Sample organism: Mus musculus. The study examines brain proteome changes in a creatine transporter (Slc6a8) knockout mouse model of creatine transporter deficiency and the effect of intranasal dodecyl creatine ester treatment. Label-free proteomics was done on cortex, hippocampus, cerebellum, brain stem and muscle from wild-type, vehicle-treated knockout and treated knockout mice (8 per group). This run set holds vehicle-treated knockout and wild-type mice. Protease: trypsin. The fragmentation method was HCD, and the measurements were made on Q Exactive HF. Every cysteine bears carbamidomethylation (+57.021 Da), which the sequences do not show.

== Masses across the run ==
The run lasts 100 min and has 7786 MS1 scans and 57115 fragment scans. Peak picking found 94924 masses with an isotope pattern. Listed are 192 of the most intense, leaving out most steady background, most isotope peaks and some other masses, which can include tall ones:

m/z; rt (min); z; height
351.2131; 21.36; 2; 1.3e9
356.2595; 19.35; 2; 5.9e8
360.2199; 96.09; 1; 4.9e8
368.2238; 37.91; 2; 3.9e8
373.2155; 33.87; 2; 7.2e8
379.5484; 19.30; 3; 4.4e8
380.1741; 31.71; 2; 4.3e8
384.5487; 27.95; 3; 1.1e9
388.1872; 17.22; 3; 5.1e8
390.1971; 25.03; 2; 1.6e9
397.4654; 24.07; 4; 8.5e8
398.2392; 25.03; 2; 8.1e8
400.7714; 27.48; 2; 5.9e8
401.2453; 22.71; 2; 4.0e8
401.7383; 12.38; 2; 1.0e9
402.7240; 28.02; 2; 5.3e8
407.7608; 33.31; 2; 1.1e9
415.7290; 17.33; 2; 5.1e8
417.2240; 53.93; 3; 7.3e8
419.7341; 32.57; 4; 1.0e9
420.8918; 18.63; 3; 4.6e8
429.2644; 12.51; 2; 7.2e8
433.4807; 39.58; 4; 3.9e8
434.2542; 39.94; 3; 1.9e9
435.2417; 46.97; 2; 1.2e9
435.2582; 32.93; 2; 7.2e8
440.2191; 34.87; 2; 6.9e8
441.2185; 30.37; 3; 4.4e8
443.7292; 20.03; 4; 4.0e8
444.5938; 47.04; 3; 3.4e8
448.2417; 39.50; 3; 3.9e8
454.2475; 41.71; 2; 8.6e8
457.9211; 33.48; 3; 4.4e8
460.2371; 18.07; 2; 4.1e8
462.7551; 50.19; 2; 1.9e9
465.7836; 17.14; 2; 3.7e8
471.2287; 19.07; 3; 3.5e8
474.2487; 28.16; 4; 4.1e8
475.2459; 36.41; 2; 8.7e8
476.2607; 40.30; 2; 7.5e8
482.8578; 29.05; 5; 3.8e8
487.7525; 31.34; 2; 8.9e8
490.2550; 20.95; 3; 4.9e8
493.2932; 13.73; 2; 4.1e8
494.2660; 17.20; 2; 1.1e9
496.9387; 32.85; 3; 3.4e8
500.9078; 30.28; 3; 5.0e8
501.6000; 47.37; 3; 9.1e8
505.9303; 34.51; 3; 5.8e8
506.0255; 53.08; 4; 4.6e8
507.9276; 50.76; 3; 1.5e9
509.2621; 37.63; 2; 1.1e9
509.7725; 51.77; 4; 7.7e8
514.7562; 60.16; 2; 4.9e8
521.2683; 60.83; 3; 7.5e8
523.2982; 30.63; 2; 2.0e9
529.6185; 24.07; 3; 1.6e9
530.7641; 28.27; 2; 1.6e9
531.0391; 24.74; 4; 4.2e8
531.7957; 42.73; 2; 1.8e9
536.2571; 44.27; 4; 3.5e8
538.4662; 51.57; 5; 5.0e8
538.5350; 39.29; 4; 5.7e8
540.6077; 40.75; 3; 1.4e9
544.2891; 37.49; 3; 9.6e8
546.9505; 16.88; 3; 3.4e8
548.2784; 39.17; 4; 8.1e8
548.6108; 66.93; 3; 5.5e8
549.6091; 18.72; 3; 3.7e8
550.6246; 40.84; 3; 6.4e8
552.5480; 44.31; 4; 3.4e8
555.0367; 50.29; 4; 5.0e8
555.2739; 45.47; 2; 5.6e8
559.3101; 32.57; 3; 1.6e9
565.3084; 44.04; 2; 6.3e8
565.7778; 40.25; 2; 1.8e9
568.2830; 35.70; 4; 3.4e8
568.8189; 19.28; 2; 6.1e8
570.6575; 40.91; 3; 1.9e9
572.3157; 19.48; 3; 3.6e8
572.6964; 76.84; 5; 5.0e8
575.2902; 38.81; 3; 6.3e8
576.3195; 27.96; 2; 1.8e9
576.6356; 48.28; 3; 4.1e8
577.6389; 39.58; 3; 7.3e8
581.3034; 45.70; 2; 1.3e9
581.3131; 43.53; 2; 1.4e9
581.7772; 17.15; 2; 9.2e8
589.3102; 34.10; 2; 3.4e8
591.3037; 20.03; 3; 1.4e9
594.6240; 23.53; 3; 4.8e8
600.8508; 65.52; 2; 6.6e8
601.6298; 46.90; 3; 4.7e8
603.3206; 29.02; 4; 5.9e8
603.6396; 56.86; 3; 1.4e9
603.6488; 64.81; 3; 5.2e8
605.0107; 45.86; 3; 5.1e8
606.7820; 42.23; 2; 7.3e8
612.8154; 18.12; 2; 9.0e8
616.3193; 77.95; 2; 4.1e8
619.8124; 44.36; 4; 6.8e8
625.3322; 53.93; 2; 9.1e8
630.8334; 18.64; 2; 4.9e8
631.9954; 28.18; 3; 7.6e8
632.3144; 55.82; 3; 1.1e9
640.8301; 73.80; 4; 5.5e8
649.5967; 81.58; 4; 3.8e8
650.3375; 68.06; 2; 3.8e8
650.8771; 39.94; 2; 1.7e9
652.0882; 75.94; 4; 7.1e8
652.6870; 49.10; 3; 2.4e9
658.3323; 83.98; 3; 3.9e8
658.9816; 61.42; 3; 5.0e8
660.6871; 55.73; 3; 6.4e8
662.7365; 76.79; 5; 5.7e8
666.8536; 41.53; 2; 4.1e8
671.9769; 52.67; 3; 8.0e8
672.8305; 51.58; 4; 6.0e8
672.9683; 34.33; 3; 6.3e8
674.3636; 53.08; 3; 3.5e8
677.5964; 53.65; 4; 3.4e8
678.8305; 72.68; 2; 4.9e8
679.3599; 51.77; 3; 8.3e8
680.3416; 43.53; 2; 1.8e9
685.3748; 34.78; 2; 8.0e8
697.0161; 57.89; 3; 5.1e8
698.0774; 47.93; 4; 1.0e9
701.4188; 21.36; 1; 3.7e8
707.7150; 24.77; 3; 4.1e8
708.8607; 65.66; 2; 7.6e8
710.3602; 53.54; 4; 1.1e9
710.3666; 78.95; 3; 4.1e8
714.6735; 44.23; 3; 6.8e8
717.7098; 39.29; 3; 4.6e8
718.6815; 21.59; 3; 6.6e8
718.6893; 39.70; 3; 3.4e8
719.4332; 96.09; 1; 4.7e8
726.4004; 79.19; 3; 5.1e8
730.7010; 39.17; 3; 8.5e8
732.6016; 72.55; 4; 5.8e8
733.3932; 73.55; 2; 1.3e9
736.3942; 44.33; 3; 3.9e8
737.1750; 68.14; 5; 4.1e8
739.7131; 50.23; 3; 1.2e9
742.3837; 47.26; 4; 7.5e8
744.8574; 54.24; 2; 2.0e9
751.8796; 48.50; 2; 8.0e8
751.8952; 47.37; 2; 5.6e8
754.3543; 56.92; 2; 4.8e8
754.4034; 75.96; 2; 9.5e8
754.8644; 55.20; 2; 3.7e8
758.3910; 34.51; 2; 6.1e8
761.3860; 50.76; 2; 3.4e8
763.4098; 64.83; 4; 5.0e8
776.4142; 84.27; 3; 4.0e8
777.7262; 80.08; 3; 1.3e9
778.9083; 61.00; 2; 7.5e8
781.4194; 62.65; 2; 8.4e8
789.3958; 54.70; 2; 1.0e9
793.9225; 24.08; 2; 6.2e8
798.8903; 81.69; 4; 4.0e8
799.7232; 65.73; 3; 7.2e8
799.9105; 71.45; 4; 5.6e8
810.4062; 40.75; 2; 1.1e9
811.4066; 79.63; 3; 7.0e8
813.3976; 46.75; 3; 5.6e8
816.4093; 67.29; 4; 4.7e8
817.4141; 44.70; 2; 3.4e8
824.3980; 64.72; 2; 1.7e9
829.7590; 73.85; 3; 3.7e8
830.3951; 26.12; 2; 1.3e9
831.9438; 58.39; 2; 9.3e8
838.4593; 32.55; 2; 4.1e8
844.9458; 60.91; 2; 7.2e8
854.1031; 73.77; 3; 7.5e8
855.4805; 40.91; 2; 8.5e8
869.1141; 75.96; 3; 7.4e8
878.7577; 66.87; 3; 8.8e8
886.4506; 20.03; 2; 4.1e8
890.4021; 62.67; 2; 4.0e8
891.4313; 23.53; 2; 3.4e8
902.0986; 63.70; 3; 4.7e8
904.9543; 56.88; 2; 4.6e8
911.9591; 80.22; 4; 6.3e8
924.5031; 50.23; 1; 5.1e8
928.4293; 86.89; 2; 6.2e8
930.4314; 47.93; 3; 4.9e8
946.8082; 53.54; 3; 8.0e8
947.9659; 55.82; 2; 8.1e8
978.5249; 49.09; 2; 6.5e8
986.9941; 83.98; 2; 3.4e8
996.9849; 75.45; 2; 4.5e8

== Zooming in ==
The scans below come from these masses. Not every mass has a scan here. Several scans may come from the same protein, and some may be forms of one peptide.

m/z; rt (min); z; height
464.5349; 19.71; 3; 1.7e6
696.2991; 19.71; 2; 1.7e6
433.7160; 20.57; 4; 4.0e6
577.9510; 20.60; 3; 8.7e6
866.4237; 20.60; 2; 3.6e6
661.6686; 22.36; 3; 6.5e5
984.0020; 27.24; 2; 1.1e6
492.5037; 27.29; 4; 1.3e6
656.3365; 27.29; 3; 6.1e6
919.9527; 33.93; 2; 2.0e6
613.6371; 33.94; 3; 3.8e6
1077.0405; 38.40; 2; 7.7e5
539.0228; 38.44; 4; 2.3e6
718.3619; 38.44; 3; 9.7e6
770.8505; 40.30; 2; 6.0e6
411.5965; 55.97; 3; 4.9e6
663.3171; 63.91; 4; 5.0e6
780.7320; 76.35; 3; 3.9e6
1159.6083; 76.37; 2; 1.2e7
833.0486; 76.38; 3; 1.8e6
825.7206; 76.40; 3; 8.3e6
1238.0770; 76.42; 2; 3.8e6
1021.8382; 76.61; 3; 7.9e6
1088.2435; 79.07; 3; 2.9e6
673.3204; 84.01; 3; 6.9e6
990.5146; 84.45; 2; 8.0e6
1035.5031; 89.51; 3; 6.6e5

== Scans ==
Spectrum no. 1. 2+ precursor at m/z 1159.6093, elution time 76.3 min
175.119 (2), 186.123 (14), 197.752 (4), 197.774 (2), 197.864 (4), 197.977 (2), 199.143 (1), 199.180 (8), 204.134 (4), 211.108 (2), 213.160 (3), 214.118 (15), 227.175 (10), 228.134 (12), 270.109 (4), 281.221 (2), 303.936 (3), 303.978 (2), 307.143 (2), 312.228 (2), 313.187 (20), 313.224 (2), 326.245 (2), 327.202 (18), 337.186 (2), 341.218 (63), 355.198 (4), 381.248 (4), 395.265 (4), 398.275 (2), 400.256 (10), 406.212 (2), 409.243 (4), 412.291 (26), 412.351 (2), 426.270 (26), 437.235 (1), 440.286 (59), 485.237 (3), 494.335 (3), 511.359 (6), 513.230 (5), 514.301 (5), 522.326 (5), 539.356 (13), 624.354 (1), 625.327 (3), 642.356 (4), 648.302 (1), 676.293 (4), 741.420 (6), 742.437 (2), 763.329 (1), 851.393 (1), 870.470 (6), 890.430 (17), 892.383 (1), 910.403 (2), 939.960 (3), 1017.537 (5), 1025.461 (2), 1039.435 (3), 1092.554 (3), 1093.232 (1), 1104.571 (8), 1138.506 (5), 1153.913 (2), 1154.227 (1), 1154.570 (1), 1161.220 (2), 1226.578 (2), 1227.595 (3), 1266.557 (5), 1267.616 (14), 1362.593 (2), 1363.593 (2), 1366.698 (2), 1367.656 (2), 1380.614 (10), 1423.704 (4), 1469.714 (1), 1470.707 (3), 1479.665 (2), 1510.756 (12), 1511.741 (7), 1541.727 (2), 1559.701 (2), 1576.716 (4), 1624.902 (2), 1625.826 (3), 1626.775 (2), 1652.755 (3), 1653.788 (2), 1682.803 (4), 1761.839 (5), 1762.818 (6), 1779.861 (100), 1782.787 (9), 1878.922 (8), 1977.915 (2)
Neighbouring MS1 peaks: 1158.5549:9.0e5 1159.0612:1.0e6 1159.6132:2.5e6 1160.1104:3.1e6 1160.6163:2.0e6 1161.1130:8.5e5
Fragment annotation: y17 (1779.861), b3 (341.218), b4 (440.286), a4 (412.291), internal INVV (426.270), internal NVV (313.187), internal INV (327.202), y17++ (890.430), internal NV (214.118), y2-H2O (186.123), b5 (539.356), internal IN (228.134), y14 (1510.756), b2 (227.175), y4 (400.256), y18 (1878.922), y10 (1104.571), a2 (199.180), y17-NH3 (1762.818), y8 (870.470), y7 (741.420), a5 (511.359), y9 (1017.537), b5-NH3 (522.326), y17-H2O (1761.839), internal PGDSGV (513.230), y5 (514.301), internal PGD (270.109), y6 (642.356), y2 (204.134), y16 (1682.803), y6-NH3 (625.327), y18++ (939.960), y12 (1366.698), a3 (313.224), internal VV (199.143)
Putative IDs: {"IINVVPGDSGVYSFEVQNPVGK": "99%"}
Protein: Titin (Ttn, A2ASS6)

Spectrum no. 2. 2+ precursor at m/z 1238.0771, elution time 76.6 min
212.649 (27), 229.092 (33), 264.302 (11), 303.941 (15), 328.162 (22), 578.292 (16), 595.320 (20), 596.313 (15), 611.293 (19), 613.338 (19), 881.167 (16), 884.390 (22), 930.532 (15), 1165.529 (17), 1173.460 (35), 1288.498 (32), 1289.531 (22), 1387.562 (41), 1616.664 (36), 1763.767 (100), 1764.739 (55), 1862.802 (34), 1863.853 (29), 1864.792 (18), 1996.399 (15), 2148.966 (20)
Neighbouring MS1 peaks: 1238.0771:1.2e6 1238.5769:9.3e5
Fragment annotation: y15 (1763.767), y12 (1387.562), y14 (1616.664), y10 (1173.460), y16 (1862.802), b2 (229.092), y11 (1288.498), y7 (884.390), b3 (328.162), b6-H2O (595.320), y4 (611.293), b6 (613.338), b6-NH3 (596.313)
Putative IDs: {"NNVATLVFTQVDSSDSGEYICR": "90%"}
Protein: Titin (Ttn, A2ASS6)

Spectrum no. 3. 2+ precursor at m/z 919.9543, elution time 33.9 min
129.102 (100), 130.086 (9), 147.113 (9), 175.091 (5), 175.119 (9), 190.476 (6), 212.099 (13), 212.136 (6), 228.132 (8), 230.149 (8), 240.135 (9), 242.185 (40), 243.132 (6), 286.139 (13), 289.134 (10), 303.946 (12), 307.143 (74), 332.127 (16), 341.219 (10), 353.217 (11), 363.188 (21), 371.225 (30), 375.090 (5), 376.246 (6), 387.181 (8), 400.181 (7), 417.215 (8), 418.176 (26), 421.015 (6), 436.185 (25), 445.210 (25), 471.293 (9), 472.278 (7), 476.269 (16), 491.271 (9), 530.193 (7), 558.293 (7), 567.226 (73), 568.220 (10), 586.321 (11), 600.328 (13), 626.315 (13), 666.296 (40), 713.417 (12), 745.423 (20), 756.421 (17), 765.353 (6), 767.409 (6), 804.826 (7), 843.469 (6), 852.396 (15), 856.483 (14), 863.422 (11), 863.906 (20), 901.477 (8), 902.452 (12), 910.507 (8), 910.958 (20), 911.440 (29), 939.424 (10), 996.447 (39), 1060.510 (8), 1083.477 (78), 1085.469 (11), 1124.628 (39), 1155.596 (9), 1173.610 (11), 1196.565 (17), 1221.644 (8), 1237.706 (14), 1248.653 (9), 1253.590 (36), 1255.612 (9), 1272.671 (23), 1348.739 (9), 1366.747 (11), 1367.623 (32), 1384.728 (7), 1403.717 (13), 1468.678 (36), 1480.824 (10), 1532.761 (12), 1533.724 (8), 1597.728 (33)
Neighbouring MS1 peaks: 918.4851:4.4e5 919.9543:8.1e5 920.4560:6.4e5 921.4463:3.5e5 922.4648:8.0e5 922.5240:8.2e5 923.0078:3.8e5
Fragment annotation: y1-H2O (129.102), y10 (1083.477), y2 (307.143), y4 (567.226), b2 (242.185), y5 (666.296), y9 (996.447), y12 (1253.590), y14 (1468.678), y15 (1597.728), y13 (1367.623), b3 (371.225), precursor-NH3++ (911.440), y3-H2O (418.176), y3 (436.185), b13 (1272.671), precursor-H2O++ (910.958), y11 (1196.565), b7 (756.421), y7 (852.396), b14 (1403.717), b6-NH3 (626.315), b15 (1532.761), y16++ (863.422), b5 (586.321), b12 (1173.610), b3-H2O (353.217), y8 (939.424), y2-H2O (289.134), y1 (147.113), b12-H2O (1155.596), y1-NH3 (130.086), internal SVVM (417.215), b4 (472.278), b8 (843.469), y6 (765.353)
Putative IDs: {"LKETNGLSGSSVVMECK": "99%"}
Protein: Titin (Ttn, A2ASS6)
Another precursor seems to contribute: AGTKIELPATVTGKPEPK (2+, m/z 919.03): b5 (471.293), b7 (713.417), y11 (1124.628), y12 (1237.706), y13 (1366.747)

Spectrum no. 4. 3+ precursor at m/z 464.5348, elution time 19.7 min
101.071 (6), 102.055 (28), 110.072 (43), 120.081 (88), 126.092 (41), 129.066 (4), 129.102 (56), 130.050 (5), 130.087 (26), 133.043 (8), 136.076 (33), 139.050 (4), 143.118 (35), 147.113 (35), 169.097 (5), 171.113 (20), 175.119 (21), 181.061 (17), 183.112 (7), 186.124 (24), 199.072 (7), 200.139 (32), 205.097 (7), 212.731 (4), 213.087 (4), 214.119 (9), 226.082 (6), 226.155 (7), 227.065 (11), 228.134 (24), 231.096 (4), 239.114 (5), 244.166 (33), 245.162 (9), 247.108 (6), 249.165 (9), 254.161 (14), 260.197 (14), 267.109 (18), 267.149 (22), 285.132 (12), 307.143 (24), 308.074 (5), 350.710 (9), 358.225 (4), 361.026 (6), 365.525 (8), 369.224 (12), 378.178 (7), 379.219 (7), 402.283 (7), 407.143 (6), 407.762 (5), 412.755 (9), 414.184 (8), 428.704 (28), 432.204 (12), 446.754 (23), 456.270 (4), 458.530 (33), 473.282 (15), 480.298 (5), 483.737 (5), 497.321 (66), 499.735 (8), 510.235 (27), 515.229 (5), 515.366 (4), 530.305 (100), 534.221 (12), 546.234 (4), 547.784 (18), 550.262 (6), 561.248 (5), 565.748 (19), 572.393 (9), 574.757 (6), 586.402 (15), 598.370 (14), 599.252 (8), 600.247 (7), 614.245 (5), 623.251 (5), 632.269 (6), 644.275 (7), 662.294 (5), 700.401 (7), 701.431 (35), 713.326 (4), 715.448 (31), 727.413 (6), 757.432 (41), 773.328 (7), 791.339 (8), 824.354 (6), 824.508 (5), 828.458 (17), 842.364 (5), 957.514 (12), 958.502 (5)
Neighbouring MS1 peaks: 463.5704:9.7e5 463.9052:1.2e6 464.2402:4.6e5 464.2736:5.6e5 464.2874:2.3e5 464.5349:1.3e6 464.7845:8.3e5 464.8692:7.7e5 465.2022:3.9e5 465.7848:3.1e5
Fragment annotation: y1-H2O (129.102), y1 (147.113), precursor-H2O+++ (458.530), Imm-Y (136.076), Imm-E (102.055), y6++ (428.704), y7++ (510.235), y1-NH3 (130.087), y2 (307.143), y8-H2O++ (565.748), b8-H2O++ (534.221), b2-NH3 (227.065), y4 (599.252), Imm-C(cam) (133.043), y5++ (378.178), y8++ (574.757), b2-H2O (226.082), a1 (101.071), y9++ (632.269), b9-H2O++ (614.245), b9++ (623.251)
Putative IDs: {"QDEYTRYECK": "99%"}
Protein: Titin (Ttn, A2ASS6)
Another precursor seems to contribute: FFHETETPRPK (3+, m/z 463.57): y2 (244.166), b3 (432.204), y4 (497.321), b4 (561.248), y5 (598.370), b5 (662.294), y6 (727.413), b6 (791.339), y7 (828.458)

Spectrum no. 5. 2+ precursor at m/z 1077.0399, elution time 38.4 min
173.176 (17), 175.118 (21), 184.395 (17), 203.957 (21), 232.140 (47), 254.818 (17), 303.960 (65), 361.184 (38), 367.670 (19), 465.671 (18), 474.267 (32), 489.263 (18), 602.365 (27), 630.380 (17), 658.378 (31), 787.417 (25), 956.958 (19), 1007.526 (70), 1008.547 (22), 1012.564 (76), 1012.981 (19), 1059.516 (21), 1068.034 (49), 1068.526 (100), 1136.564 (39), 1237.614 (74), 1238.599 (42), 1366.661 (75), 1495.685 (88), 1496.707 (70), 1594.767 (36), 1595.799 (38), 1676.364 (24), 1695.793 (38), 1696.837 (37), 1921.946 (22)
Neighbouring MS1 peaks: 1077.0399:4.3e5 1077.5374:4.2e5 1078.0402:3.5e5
Fragment annotation: precursor-NH3++ (1068.526), y13 (1495.685), y12 (1366.661), y11 (1237.614), y9 (1007.526), precursor-H2O++ (1068.034), y2 (232.140), y10 (1136.564), y15 (1695.793), y3 (361.184), y14 (1594.767), y4 (474.267), b6 (658.378), y5 (602.365), b7 (787.417), b17 (1921.946), y1 (175.118), y18++ (1012.981), a6 (630.380)
Putative IDs: {"KLSETVEETEGNSFKLEGR": "99%"}
Protein: Titin (Ttn, A2ASS6)

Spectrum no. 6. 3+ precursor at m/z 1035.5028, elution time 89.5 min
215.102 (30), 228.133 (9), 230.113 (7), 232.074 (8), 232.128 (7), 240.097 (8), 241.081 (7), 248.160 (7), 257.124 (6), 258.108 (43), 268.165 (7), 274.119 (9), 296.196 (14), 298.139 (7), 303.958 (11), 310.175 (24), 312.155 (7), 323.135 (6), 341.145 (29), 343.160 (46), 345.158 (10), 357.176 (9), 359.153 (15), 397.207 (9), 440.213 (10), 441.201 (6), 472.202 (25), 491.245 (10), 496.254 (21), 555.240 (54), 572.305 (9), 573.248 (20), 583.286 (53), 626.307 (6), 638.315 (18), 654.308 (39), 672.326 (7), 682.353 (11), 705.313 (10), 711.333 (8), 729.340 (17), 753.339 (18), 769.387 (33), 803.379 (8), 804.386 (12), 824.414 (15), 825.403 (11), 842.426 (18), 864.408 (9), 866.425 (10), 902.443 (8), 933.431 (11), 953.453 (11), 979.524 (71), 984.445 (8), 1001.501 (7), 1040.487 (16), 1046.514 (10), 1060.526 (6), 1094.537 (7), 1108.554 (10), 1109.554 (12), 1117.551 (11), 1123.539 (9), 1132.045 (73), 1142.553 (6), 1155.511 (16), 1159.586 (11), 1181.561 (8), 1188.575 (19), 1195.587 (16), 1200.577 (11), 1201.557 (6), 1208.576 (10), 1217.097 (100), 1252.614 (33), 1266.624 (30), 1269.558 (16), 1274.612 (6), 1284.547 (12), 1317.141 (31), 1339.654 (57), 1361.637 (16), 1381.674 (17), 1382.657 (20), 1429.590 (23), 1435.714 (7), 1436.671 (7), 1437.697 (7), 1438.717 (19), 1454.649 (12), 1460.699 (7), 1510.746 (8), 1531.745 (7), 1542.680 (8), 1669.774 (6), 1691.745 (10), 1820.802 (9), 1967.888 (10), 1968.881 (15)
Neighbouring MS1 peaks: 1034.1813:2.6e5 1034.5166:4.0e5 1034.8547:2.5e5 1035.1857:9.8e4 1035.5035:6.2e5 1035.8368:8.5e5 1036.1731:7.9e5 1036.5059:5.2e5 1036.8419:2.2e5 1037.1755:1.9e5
Fragment annotation: y22++ (1217.097), y20++ (1132.045), y8 (979.524), y12 (1339.654), b5-H2O (555.240), y4 (583.286), b3 (343.160), internal QE (258.108), b6-H2O (654.308), y11 (1252.614), y6 (769.387), y24++ (1317.141), b2 (215.102), y23++ (1266.624), internal QET-H2O (341.145), b4 (472.202), y2 (310.175), y3 (496.254), b5 (573.248), y13 (1438.717), y21++ (1188.575), b8 (842.426), y25++ (1381.674), b7 (729.340), y10 (1195.587), y17 13C (1968.881), internal QET (359.153), b8-H2O (824.414), internal PVV (296.196), y9 13C (1109.554), b8-NH3 (825.403), y5 (682.353), y9 (1108.554), y17 (1967.888), y22-NH3++ (1208.576), internal VQ (228.133), internal VQE (357.176), internal SW (274.119), y20-NH3++ (1123.539), y16 (1820.802), y17++ (984.445), b7-H2O (711.333), internal QE-H2O (240.097), internal CA (232.074), internal QE-CO (230.113), b6 (672.326), internal GLP (268.165), y26-H2O++ (1436.671), b13 (1435.714), y15 (1669.774)
Putative IDs: {"DVQETVGLPVVFECAVSGSEPISVSWYK, carrying a sodium ion in place of a proton (+21.982 Da) at an undetermined site": "90%"}
Protein: Titin (Ttn, A2ASS6)

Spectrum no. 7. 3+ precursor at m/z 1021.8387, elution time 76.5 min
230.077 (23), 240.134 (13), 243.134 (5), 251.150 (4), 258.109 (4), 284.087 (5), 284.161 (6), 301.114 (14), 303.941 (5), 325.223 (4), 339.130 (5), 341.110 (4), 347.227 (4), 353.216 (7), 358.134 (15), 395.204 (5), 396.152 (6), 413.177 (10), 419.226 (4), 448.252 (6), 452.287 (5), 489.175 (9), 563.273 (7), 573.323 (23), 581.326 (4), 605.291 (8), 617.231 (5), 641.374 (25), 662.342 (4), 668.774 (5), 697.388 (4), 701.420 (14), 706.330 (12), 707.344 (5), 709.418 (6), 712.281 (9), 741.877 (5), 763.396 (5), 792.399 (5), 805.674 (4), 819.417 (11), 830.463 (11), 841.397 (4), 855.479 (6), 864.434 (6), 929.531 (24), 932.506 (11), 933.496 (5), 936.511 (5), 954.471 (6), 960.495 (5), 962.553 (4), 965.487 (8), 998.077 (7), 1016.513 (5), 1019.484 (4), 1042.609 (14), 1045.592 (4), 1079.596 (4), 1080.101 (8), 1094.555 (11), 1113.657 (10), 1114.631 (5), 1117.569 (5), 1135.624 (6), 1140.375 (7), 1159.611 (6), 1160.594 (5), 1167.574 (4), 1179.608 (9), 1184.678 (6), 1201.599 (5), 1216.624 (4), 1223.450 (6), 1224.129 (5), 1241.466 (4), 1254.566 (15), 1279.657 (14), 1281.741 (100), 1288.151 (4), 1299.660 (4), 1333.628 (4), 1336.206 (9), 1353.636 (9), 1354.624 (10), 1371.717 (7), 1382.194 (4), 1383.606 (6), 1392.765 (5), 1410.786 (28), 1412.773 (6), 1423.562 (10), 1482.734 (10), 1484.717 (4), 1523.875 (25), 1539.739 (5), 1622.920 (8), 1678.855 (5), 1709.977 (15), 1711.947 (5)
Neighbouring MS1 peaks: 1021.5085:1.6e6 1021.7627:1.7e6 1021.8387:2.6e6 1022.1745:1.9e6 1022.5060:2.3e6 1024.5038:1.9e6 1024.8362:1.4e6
Fragment annotation: y12 (1281.741), y13 (1410.786), y12++ (641.374), y14 (1523.875), y8 (929.531), y5 (573.323), b2 (230.077), b4 (358.134), y16 (1709.977), y9 (1042.609), y6 (701.420), y23-NH3++ (1279.657), b3 (301.114), internal PAA (240.134), y7 (830.463), y10 (1113.657), b13-H2O (1423.562), b5 (489.175), y15 (1622.920), y20++ 13C (1080.101), internal PAAI (353.216), y19++ (998.077), y16++ (855.479), y21++ (1159.611), b11-H2O (1223.450), y11 (1184.678), y22++ (1224.129), internal LE (243.134), y13-H2O (1392.765), b3-NH3 (284.087), internal PAAIV (452.287), b6 (617.231), internal QE (258.109), y20++ (1079.596), y25++ (1382.194), b11 (1241.466), internal PAAIVE (581.326), y18++ (962.553), y3 (347.227), y23++ (1288.151), y13-NH3++ (697.388), b4-NH3 (341.110)
Putative IDs: {"NDAGMQECYATLSVLEPAAIVEKPESIK": "99%"}
Protein: Titin (Ttn, A2ASS6)

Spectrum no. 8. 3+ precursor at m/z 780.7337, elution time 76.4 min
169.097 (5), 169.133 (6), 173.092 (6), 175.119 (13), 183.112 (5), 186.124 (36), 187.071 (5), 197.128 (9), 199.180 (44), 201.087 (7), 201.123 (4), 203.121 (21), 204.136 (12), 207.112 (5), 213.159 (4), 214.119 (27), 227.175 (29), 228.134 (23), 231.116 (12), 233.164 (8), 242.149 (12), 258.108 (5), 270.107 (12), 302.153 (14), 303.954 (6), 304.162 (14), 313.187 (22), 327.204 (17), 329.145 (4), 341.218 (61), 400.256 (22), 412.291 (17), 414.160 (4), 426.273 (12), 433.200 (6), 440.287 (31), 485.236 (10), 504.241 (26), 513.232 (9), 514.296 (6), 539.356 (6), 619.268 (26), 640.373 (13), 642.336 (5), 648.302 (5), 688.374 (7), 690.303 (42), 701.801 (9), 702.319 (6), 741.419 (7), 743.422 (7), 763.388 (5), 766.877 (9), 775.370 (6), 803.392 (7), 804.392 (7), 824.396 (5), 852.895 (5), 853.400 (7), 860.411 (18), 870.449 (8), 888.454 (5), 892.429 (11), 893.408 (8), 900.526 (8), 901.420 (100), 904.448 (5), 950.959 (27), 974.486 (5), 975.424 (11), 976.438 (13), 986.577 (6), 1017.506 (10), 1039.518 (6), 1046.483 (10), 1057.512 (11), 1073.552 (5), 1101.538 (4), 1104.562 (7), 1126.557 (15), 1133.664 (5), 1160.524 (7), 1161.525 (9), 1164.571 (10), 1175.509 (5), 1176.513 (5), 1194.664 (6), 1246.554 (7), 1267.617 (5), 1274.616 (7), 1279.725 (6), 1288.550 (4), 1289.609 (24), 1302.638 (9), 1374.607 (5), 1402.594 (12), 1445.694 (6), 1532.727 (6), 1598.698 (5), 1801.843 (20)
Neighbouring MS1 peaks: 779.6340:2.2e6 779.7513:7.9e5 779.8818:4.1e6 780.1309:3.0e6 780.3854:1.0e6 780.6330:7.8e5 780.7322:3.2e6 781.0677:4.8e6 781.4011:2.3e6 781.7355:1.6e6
Compared with scan 1, the neutral mass is about 21.98 Da heavier. Recurring here: scan 1's b2, b3, b4, b5, y2, y4, y5 and y7. Shifted by that mass, divided by the ion's charge: that scan's y9 to 1039.518, y10 to 1126.557, y14 to 1532.727, y17 to 1801.843, y17++ to 901.420.
Fragment annotation: y17++ (901.420), b3 (341.218), a2 (199.180), y2-H2O (186.124), b4 (440.287), b2 (227.175), y18++ (950.959), y11 (1289.609), y4 (400.256), internal NVV (313.187), y17 (1801.843), a4 (412.291), internal INV (327.204), y10 (1126.557), y2 (204.136), internal PGD (270.107), internal INVV (426.273), y17-H2O++ (892.429), y20++ (1057.512), y14++ (766.877), internal PGDSGV (513.232), y16++ 13C (853.400), y7 (741.419), y5 (514.296), b5 (539.356), y13 (1445.694), y14 (1532.727), y9 (1039.518), y15++ (824.396), y16++ (852.895), internal PGDSG (414.160)
Putative IDs: {"IINVVPGDSGVYSFEVQNPVGK, carrying a sodium ion in place of a proton (+21.982 Da) at an undetermined site": "90%"}
Protein: Titin (Ttn, A2ASS6)

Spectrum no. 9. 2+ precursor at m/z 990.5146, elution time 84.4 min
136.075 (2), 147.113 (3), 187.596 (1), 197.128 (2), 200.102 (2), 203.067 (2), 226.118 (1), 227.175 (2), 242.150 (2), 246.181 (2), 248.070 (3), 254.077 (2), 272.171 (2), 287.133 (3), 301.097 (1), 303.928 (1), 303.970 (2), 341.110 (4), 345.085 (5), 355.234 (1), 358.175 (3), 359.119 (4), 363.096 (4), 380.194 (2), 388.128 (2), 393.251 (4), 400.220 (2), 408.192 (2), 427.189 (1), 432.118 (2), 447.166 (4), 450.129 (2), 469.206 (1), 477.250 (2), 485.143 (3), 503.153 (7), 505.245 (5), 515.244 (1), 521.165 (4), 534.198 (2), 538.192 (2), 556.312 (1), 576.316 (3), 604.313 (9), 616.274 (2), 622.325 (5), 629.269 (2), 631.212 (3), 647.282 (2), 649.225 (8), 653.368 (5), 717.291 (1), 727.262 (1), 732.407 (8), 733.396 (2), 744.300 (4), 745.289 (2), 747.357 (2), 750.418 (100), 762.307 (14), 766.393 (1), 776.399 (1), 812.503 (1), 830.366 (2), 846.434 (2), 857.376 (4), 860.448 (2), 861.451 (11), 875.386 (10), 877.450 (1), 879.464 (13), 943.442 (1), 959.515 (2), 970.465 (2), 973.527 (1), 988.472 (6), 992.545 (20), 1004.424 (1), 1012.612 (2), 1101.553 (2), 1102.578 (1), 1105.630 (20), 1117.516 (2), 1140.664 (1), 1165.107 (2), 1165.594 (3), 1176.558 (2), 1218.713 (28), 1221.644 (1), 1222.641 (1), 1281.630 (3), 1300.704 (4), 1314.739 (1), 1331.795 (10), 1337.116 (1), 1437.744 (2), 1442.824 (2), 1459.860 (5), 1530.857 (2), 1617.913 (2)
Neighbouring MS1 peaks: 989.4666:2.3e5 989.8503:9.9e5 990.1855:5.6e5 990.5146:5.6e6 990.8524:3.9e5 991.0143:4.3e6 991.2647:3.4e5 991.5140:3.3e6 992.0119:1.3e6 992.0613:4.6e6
Fragment annotation: y6 (750.418), y10 (1218.713), y9 (1105.630), y8 (992.545), b7 (762.307), y7 (879.464), y7-H2O (861.451), y11 (1331.795), b8 (875.386), internal PPYFV (604.313), b6 (649.225), b5-H2O (503.153), b9 (988.472), b3-H2O (345.085), y5 (653.368), internal PPYF (505.245), y12 (1459.860), b7-H2O (744.300), b5 (521.165), y3 (393.251), b8-H2O (857.376), b3 (363.096), internal CSAQ (447.166), b6-H2O (631.212), internal PPY (358.175), internal SC (248.070), y1 (147.113), internal SAQ (287.133), y6-NH3 (733.396), y12-NH3 (1442.824), b10 (1101.553), b2 (203.067), b9-H2O (970.465), b7-NH3 (745.289), y14 (1617.913), Imm-Y (136.075), b4 (450.129), internal PYF (408.192), y2 (246.181), internal QI (242.150), internal IL (227.175), internal SAQI (400.220), b4-H2O (432.118), internal AQ (200.102), y4 (556.312), internal QIL (355.234)
Putative IDs: {"DSCSAQILILEPPYFVK": "99%"}
Protein: Titin (Ttn, A2ASS6)

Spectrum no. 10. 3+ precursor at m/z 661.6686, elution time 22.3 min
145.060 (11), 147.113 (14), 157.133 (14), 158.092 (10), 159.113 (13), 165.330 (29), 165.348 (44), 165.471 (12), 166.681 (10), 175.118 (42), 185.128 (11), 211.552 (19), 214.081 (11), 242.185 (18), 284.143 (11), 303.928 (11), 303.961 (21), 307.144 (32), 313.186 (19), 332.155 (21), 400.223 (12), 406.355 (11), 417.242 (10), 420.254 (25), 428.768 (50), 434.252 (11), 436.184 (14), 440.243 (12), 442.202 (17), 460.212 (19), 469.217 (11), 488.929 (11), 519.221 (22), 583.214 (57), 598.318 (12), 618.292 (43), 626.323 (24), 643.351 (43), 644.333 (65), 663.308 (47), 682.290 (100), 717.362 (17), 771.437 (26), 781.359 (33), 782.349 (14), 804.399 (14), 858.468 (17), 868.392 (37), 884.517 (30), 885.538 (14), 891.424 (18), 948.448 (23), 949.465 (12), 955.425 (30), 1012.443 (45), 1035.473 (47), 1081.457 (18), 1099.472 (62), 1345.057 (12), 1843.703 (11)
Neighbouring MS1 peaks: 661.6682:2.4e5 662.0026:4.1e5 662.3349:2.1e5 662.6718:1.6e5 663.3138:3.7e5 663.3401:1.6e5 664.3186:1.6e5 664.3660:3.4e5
Compared with scan 3, the neutral mass is about 144.09 Da heavier. Shared peaks include scan 3's y1, y2 and y3.
Fragment annotation: y5 (682.290), y10 (1099.472), y4 (583.214), y10-CH4SO (1035.473), y9 (1012.443), y5-CH4SO (618.292), y7 (868.392), y6 (781.359), y2 (307.144), b8 (884.517), y8 (955.425), b7 (771.437), y9-CH4SO (948.448), y4-CH4SO (519.221), b2 (242.185), y10-H2O (1081.457), y8-CH4SO (891.424), y6-CH4SO (717.362), y3 (436.184), y1 (147.113), b8-NH3++ (434.252)
Putative IDs: {"KLKETNGLSGSSVVM[Oxidation]ECK": "99%"}
Protein: Titin (Ttn, A2ASS6)

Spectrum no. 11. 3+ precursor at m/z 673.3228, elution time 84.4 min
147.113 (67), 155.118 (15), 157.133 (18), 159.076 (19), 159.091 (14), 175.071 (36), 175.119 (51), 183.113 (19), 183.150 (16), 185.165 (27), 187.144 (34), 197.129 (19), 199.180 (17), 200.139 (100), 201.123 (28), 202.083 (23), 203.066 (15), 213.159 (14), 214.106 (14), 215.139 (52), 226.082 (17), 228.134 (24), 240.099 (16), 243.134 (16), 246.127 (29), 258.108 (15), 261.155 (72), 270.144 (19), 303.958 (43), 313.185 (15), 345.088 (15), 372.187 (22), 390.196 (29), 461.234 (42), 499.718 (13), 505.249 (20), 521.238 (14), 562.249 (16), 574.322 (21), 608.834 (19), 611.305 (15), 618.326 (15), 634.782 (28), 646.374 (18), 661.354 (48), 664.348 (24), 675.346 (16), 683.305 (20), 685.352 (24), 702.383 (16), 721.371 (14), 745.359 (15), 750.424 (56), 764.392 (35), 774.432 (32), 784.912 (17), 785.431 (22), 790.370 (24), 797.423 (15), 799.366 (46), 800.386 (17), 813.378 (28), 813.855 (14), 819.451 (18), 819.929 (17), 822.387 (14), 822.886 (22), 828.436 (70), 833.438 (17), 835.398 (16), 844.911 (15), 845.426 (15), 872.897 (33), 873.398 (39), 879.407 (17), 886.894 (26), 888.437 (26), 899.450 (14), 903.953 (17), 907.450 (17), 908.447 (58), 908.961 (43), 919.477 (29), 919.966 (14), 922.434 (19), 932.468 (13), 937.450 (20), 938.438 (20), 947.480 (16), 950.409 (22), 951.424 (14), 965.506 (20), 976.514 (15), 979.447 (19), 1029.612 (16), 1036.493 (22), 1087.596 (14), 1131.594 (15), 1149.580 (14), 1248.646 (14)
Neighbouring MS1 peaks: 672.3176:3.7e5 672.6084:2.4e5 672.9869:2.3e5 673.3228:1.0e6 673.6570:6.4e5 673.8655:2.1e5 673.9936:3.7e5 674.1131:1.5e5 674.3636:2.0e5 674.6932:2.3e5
Fragment annotation: nothing assigned
Putative IDs: unidentified

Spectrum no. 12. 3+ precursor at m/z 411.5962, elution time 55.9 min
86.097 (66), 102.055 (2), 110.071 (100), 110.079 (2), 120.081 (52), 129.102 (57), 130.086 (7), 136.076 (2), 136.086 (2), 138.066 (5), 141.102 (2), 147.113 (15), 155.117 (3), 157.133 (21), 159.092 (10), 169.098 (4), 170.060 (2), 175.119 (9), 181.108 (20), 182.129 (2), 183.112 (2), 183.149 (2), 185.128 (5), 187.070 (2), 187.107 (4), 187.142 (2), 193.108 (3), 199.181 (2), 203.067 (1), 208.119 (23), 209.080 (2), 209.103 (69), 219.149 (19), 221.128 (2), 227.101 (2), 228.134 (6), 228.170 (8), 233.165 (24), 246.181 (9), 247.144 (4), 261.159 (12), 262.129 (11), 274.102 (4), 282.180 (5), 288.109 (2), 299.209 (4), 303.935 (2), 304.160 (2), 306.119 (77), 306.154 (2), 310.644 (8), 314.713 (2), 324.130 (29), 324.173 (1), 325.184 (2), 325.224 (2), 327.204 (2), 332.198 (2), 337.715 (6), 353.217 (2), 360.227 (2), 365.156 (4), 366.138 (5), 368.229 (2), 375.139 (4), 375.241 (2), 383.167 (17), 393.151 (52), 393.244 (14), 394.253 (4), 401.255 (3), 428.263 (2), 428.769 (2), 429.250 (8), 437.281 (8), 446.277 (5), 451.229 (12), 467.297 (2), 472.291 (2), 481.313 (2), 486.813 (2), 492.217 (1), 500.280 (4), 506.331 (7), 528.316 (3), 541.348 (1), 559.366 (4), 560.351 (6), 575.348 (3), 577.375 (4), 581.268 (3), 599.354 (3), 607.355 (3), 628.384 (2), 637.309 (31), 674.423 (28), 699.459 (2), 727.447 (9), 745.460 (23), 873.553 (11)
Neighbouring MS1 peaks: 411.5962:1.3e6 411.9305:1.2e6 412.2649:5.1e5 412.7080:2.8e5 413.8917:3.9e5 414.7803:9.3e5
Fragment annotation: Imm-L/I (86.097), y1-H2O (129.102), Imm-F (120.081), y6 (674.423), a2 (233.165), y7 (745.460), y1 (147.113), y3 (393.244), b2 (261.159), y8 (873.553), y2 (246.181), b7 (727.447), y8++ (437.281), internal PAIF (429.250), y2-H2O (228.170), y1-NH3 (130.086), y4 (506.331), y6++ (337.715), y10++ (560.351), internal PAI (282.180), internal FVKA (446.277), y5 (577.375), internal VKA (299.209), b5 (559.366), internal PAIFV (528.316), internal KAPA (368.229), y9++ (486.813), internal AIF (332.198), y8-NH3++ (428.769), b3 (360.227), internal APAI (353.217), y3-H2O (375.241), a7 (699.459), b5-H2O (541.348)
Putative IDs: {"LFVKAPAIFVK": "99%"}
Protein: Titin (Ttn, A2ASS6)

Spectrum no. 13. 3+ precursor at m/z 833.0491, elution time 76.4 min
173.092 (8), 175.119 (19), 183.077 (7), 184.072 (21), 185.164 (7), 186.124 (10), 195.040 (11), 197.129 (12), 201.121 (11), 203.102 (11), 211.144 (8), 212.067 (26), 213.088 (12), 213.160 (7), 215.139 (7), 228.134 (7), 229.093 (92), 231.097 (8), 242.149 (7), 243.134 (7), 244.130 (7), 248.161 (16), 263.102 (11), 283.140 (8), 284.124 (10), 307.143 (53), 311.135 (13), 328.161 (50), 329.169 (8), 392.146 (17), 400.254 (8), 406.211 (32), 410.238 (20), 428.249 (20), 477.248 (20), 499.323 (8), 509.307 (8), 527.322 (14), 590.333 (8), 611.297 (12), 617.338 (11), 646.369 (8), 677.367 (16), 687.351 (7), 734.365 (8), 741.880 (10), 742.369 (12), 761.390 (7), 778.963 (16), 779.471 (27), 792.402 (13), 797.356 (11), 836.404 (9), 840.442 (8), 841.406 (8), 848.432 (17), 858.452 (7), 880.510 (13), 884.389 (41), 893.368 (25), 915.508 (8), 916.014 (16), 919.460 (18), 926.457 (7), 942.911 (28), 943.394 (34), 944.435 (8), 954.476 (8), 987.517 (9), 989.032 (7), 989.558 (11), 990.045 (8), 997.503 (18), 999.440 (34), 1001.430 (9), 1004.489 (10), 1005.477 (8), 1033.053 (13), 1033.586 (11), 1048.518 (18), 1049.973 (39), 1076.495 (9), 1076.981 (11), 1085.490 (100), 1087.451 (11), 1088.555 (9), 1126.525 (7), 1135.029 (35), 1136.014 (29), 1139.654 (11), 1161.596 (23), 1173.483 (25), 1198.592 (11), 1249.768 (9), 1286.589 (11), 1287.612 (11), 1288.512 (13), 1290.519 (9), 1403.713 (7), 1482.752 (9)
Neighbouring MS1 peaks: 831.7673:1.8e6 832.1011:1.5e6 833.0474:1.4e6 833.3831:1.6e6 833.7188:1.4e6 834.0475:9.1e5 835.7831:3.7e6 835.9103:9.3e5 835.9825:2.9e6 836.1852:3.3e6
Compared with scan 2, this peptide measures about 21.99 Da heavier. The peaks in common include that scan's b2, b3, y4, y7 and y10.
Fragment annotation: y19++ (1085.490), b2 (229.093), b3 (328.161), y7 (884.389), y18++ (1049.973), y20++ (1135.029), y17++ (999.440), y16++ (942.911), b2-NH3 (212.067), y10 (1173.483), y15++ (893.368), y1 (175.119), b3-NH3 (311.135), y4 (611.297), y6 (797.356), y19-NH3++ (1076.981), y19-H2O++ (1076.495), b10 (1088.555), y20-NH3++ (1126.525)
Putative IDs: {"NNVATLVFTQVDSSDSGEYICR plus a sodium ion in place of a proton (+21.982 Da), site not determined": "90%"}
Protein: Titin (Ttn, A2ASS6)

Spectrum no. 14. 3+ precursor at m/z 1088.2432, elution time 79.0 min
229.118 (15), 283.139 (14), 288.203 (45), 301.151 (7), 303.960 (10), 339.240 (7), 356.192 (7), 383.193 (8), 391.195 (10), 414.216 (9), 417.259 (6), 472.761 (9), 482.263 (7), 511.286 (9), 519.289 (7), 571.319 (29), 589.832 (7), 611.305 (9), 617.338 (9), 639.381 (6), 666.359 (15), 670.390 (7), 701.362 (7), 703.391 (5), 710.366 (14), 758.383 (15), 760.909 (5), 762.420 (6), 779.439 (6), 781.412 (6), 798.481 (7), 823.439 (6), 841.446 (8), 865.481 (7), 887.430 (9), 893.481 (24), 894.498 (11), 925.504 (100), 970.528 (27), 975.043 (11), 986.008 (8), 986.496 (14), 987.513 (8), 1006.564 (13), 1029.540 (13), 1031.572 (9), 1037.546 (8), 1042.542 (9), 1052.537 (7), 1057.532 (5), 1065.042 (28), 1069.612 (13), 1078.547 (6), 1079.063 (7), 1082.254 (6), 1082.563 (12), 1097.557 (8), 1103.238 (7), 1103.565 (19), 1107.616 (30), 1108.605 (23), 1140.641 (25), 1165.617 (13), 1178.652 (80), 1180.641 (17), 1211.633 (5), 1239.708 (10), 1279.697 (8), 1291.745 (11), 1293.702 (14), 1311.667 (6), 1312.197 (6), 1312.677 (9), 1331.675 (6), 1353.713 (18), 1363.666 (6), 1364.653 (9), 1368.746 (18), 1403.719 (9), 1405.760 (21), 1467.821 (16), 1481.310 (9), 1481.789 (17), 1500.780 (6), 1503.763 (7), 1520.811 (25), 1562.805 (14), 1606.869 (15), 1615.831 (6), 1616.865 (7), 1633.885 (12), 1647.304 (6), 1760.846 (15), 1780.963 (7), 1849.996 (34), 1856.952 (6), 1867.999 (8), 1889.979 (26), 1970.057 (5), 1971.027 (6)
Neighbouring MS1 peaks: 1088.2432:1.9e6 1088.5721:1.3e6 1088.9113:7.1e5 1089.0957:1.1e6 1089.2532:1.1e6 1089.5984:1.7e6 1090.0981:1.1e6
Fragment annotation: y16-H2O++ (925.504), y10 (1178.652), y16-H2O (1849.996), y9 (1107.616), y13 (1520.811), y7 (893.481), y12 (1405.760), y5 (666.359), internal LD (229.118), b3-H2O (283.139), b12 (1293.702), y8 (1006.564), b11 (1165.617), y14 (1633.885), y11 (1291.745), y3 (391.195), b19++ (1042.542), b5 (511.286), y26++ (1481.310), b8 (841.446), y16 (1867.999), b18++ (986.008), y14-NH3 (1616.865), y15 (1780.963), y13-NH3 (1503.763), y4 (519.289), b3 (301.151), b10 (1052.537), internal KPL (339.240), internal NIQ (356.192), y10++ (589.832), b8-H2O (823.439), precursor-NH3+++ (1082.254), y6 (779.439), y6-NH3 (762.420), b17 (1856.952), b6 (639.381), y23++ (1312.197), y13++ (760.909), y12++ (703.391)
Putative IDs: {"DGKPLKDSPNIQTSFLDNIATLNIFKTDR with an M+1 precursor": "85%", "DGKPLKDSPNIQ[Deamidated]TSFLDNIATLNIFKTDR": "15%"}
A deamidated peptide is hard to tell from a heavier isotope of the unmodified one.
Protein: Titin (Ttn, A2ASS6)

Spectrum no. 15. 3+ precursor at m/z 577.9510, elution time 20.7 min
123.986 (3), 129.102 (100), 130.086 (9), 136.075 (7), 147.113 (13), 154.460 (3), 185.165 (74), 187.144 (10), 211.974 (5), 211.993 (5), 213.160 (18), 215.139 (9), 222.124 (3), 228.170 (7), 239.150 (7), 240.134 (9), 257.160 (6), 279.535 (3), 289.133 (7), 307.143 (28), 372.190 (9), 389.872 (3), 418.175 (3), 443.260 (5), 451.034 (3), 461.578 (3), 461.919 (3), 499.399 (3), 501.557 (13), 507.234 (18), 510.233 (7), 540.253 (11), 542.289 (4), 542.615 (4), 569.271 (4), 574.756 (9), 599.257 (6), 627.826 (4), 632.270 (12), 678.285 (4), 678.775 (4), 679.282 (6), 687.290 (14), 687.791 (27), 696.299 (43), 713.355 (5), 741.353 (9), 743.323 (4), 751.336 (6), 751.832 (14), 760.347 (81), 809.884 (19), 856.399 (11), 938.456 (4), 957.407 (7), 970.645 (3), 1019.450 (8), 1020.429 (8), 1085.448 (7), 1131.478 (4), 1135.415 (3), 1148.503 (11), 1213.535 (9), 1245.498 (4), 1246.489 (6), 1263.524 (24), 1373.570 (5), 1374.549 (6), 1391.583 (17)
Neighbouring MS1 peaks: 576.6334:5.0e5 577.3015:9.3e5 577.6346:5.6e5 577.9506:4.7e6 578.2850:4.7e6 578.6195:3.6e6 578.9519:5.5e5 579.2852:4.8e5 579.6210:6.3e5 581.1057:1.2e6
Against scan 4, the neutral mass is about 340.25 Da heavier. Shared peaks include that scan's y1, y2, y7++, y8++ and y9++.
Fragment annotation: y1-H2O (129.102), y11++ (760.347), a2 (185.165), y10++ (696.299), y2 (307.143), y10-NH3++ (687.791), y9 (1263.524), y12++ (809.884), b2 (213.160), y11+++ (507.234), y10 (1391.583), y11-NH3++ (751.832), y10-H2O++ (687.290), y1 (147.113), y9++ (632.270), y12+++ (540.253), y8 (1148.503), y6 (856.399), y8++ (574.756), internal KQD (372.190), y1-NH3 (130.086), internal VK (228.170), y2-H2O (289.133), Imm-Y (136.075), y7++ (510.233), y11-H2O++ (751.336), internal KQ (257.160), b11++ (713.355), y10-H2O (1373.570), y8-NH3 (1131.478), y3-H2O (418.175)
Putative IDs: {"IVKQDEYTRYECK": "99%"}
Protein: Titin (Ttn, A2ASS6)

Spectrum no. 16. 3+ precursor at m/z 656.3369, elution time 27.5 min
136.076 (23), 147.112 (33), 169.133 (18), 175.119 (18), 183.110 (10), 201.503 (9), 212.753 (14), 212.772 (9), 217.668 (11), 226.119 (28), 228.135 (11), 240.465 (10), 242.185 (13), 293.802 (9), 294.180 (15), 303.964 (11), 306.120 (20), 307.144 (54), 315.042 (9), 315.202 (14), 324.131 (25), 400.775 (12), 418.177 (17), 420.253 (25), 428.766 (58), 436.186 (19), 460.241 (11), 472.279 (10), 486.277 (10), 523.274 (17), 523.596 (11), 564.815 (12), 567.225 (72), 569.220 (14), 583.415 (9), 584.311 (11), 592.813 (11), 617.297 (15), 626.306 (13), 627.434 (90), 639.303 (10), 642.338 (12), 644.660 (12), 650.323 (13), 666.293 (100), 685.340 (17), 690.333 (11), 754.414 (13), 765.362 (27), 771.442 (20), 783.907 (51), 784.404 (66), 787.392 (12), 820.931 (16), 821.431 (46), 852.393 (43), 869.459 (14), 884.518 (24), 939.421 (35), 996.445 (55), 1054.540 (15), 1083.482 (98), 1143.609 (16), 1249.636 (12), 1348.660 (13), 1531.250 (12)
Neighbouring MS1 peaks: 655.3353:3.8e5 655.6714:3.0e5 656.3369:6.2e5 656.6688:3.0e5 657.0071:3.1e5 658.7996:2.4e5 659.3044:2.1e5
Compared with scan 10, this peptide measures about 16.00 Da lighter. Shared peaks include that scan's b2, b8, y1, y2 and y3. Shifted by that mass: that scan's y4 to 567.225, y5 to 666.293, y6 to 765.362, y7 to 852.393, y8 to 939.421.
Fragment annotation: y5 (666.293), y10 (1083.482), y4 (567.225), y9 (996.445), y2 (307.144), y7 (852.393), y8 (939.421), y1 (147.112), y6 (765.362), b8 (884.518), y3 (436.186), y3-H2O (418.177), b7-NH3 (754.414), b2 (242.185), b12-H2O++ (592.813), b9++ (486.277)
Putative IDs: {"KLKETNGLSGSSVVMECK": "99%"}
Protein: Titin (Ttn, A2ASS6)

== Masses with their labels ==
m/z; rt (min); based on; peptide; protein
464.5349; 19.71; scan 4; QDEYTRYECK; Ttn
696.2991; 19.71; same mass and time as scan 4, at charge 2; QDEYTRYECK; Ttn
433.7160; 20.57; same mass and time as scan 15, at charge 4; IVKQDEYTRYECK; Ttn
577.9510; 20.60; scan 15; IVKQDEYTRYECK; Ttn
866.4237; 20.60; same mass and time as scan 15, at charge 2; IVKQDEYTRYECK; Ttn
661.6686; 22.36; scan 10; KLKETNGLSGSSVVM[Oxidation]ECK; Ttn
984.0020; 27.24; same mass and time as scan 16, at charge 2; KLKETNGLSGSSVVMECK; Ttn
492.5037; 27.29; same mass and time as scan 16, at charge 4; KLKETNGLSGSSVVMECK; Ttn
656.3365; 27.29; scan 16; KLKETNGLSGSSVVMECK; Ttn
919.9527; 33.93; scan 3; LKETNGLSGSSVVMECK; Ttn
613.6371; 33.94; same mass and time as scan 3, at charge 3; LKETNGLSGSSVVMECK; Ttn
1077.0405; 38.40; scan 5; KLSETVEETEGNSFKLEGR; Ttn
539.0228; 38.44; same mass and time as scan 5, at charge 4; KLSETVEETEGNSFKLEGR; Ttn
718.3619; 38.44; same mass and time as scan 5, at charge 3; KLSETVEETEGNSFKLEGR; Ttn
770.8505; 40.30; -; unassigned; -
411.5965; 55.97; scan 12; LFVKAPAIFVK; Ttn
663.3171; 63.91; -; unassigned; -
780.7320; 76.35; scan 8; IINVVPGDSGVYSFEVQNPVGK, carrying a sodium ion in place of a proton (+21.982 Da) at an undetermined site; Ttn
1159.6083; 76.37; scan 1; IINVVPGDSGVYSFEVQNPVGK; Ttn
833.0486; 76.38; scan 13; NNVATLVFTQVDSSDSGEYICR and a sodium ion in place of a proton (+21.982 Da), position not fixed by the fragments; Ttn
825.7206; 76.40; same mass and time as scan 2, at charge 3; NNVATLVFTQVDSSDSGEYICR; Ttn
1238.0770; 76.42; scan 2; NNVATLVFTQVDSSDSGEYICR; Ttn
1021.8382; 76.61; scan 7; NDAGMQECYATLSVLEPAAIVEKPESIK; Ttn
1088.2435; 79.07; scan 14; DGKPLKDSPNIQTSFLDNIATLNIFKTDR with an M+1 precursor; Ttn
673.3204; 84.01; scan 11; unassigned; -
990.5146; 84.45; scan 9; DSCSAQILILEPPYFVK; Ttn
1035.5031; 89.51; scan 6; DVQETVGLPVVFECAVSGSEPISVSWYK + a sodium ion in place of a proton (+21.982 Da) (site open); Ttn

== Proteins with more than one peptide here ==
- Scans 1, 2, 3, 4, 5, 6, 7, 8, 9, 10, 12, 13, 14, 15 and 16: 12 peptides of Titin (Ttn, A2ASS6). These scans cover residues 8204-8216, 8457-8484, 8533-8554, 8575-8592, 8750-8760, 8837-8853, 8901-8922, 8953-9009 and 9142-9160 of its 35213 residues.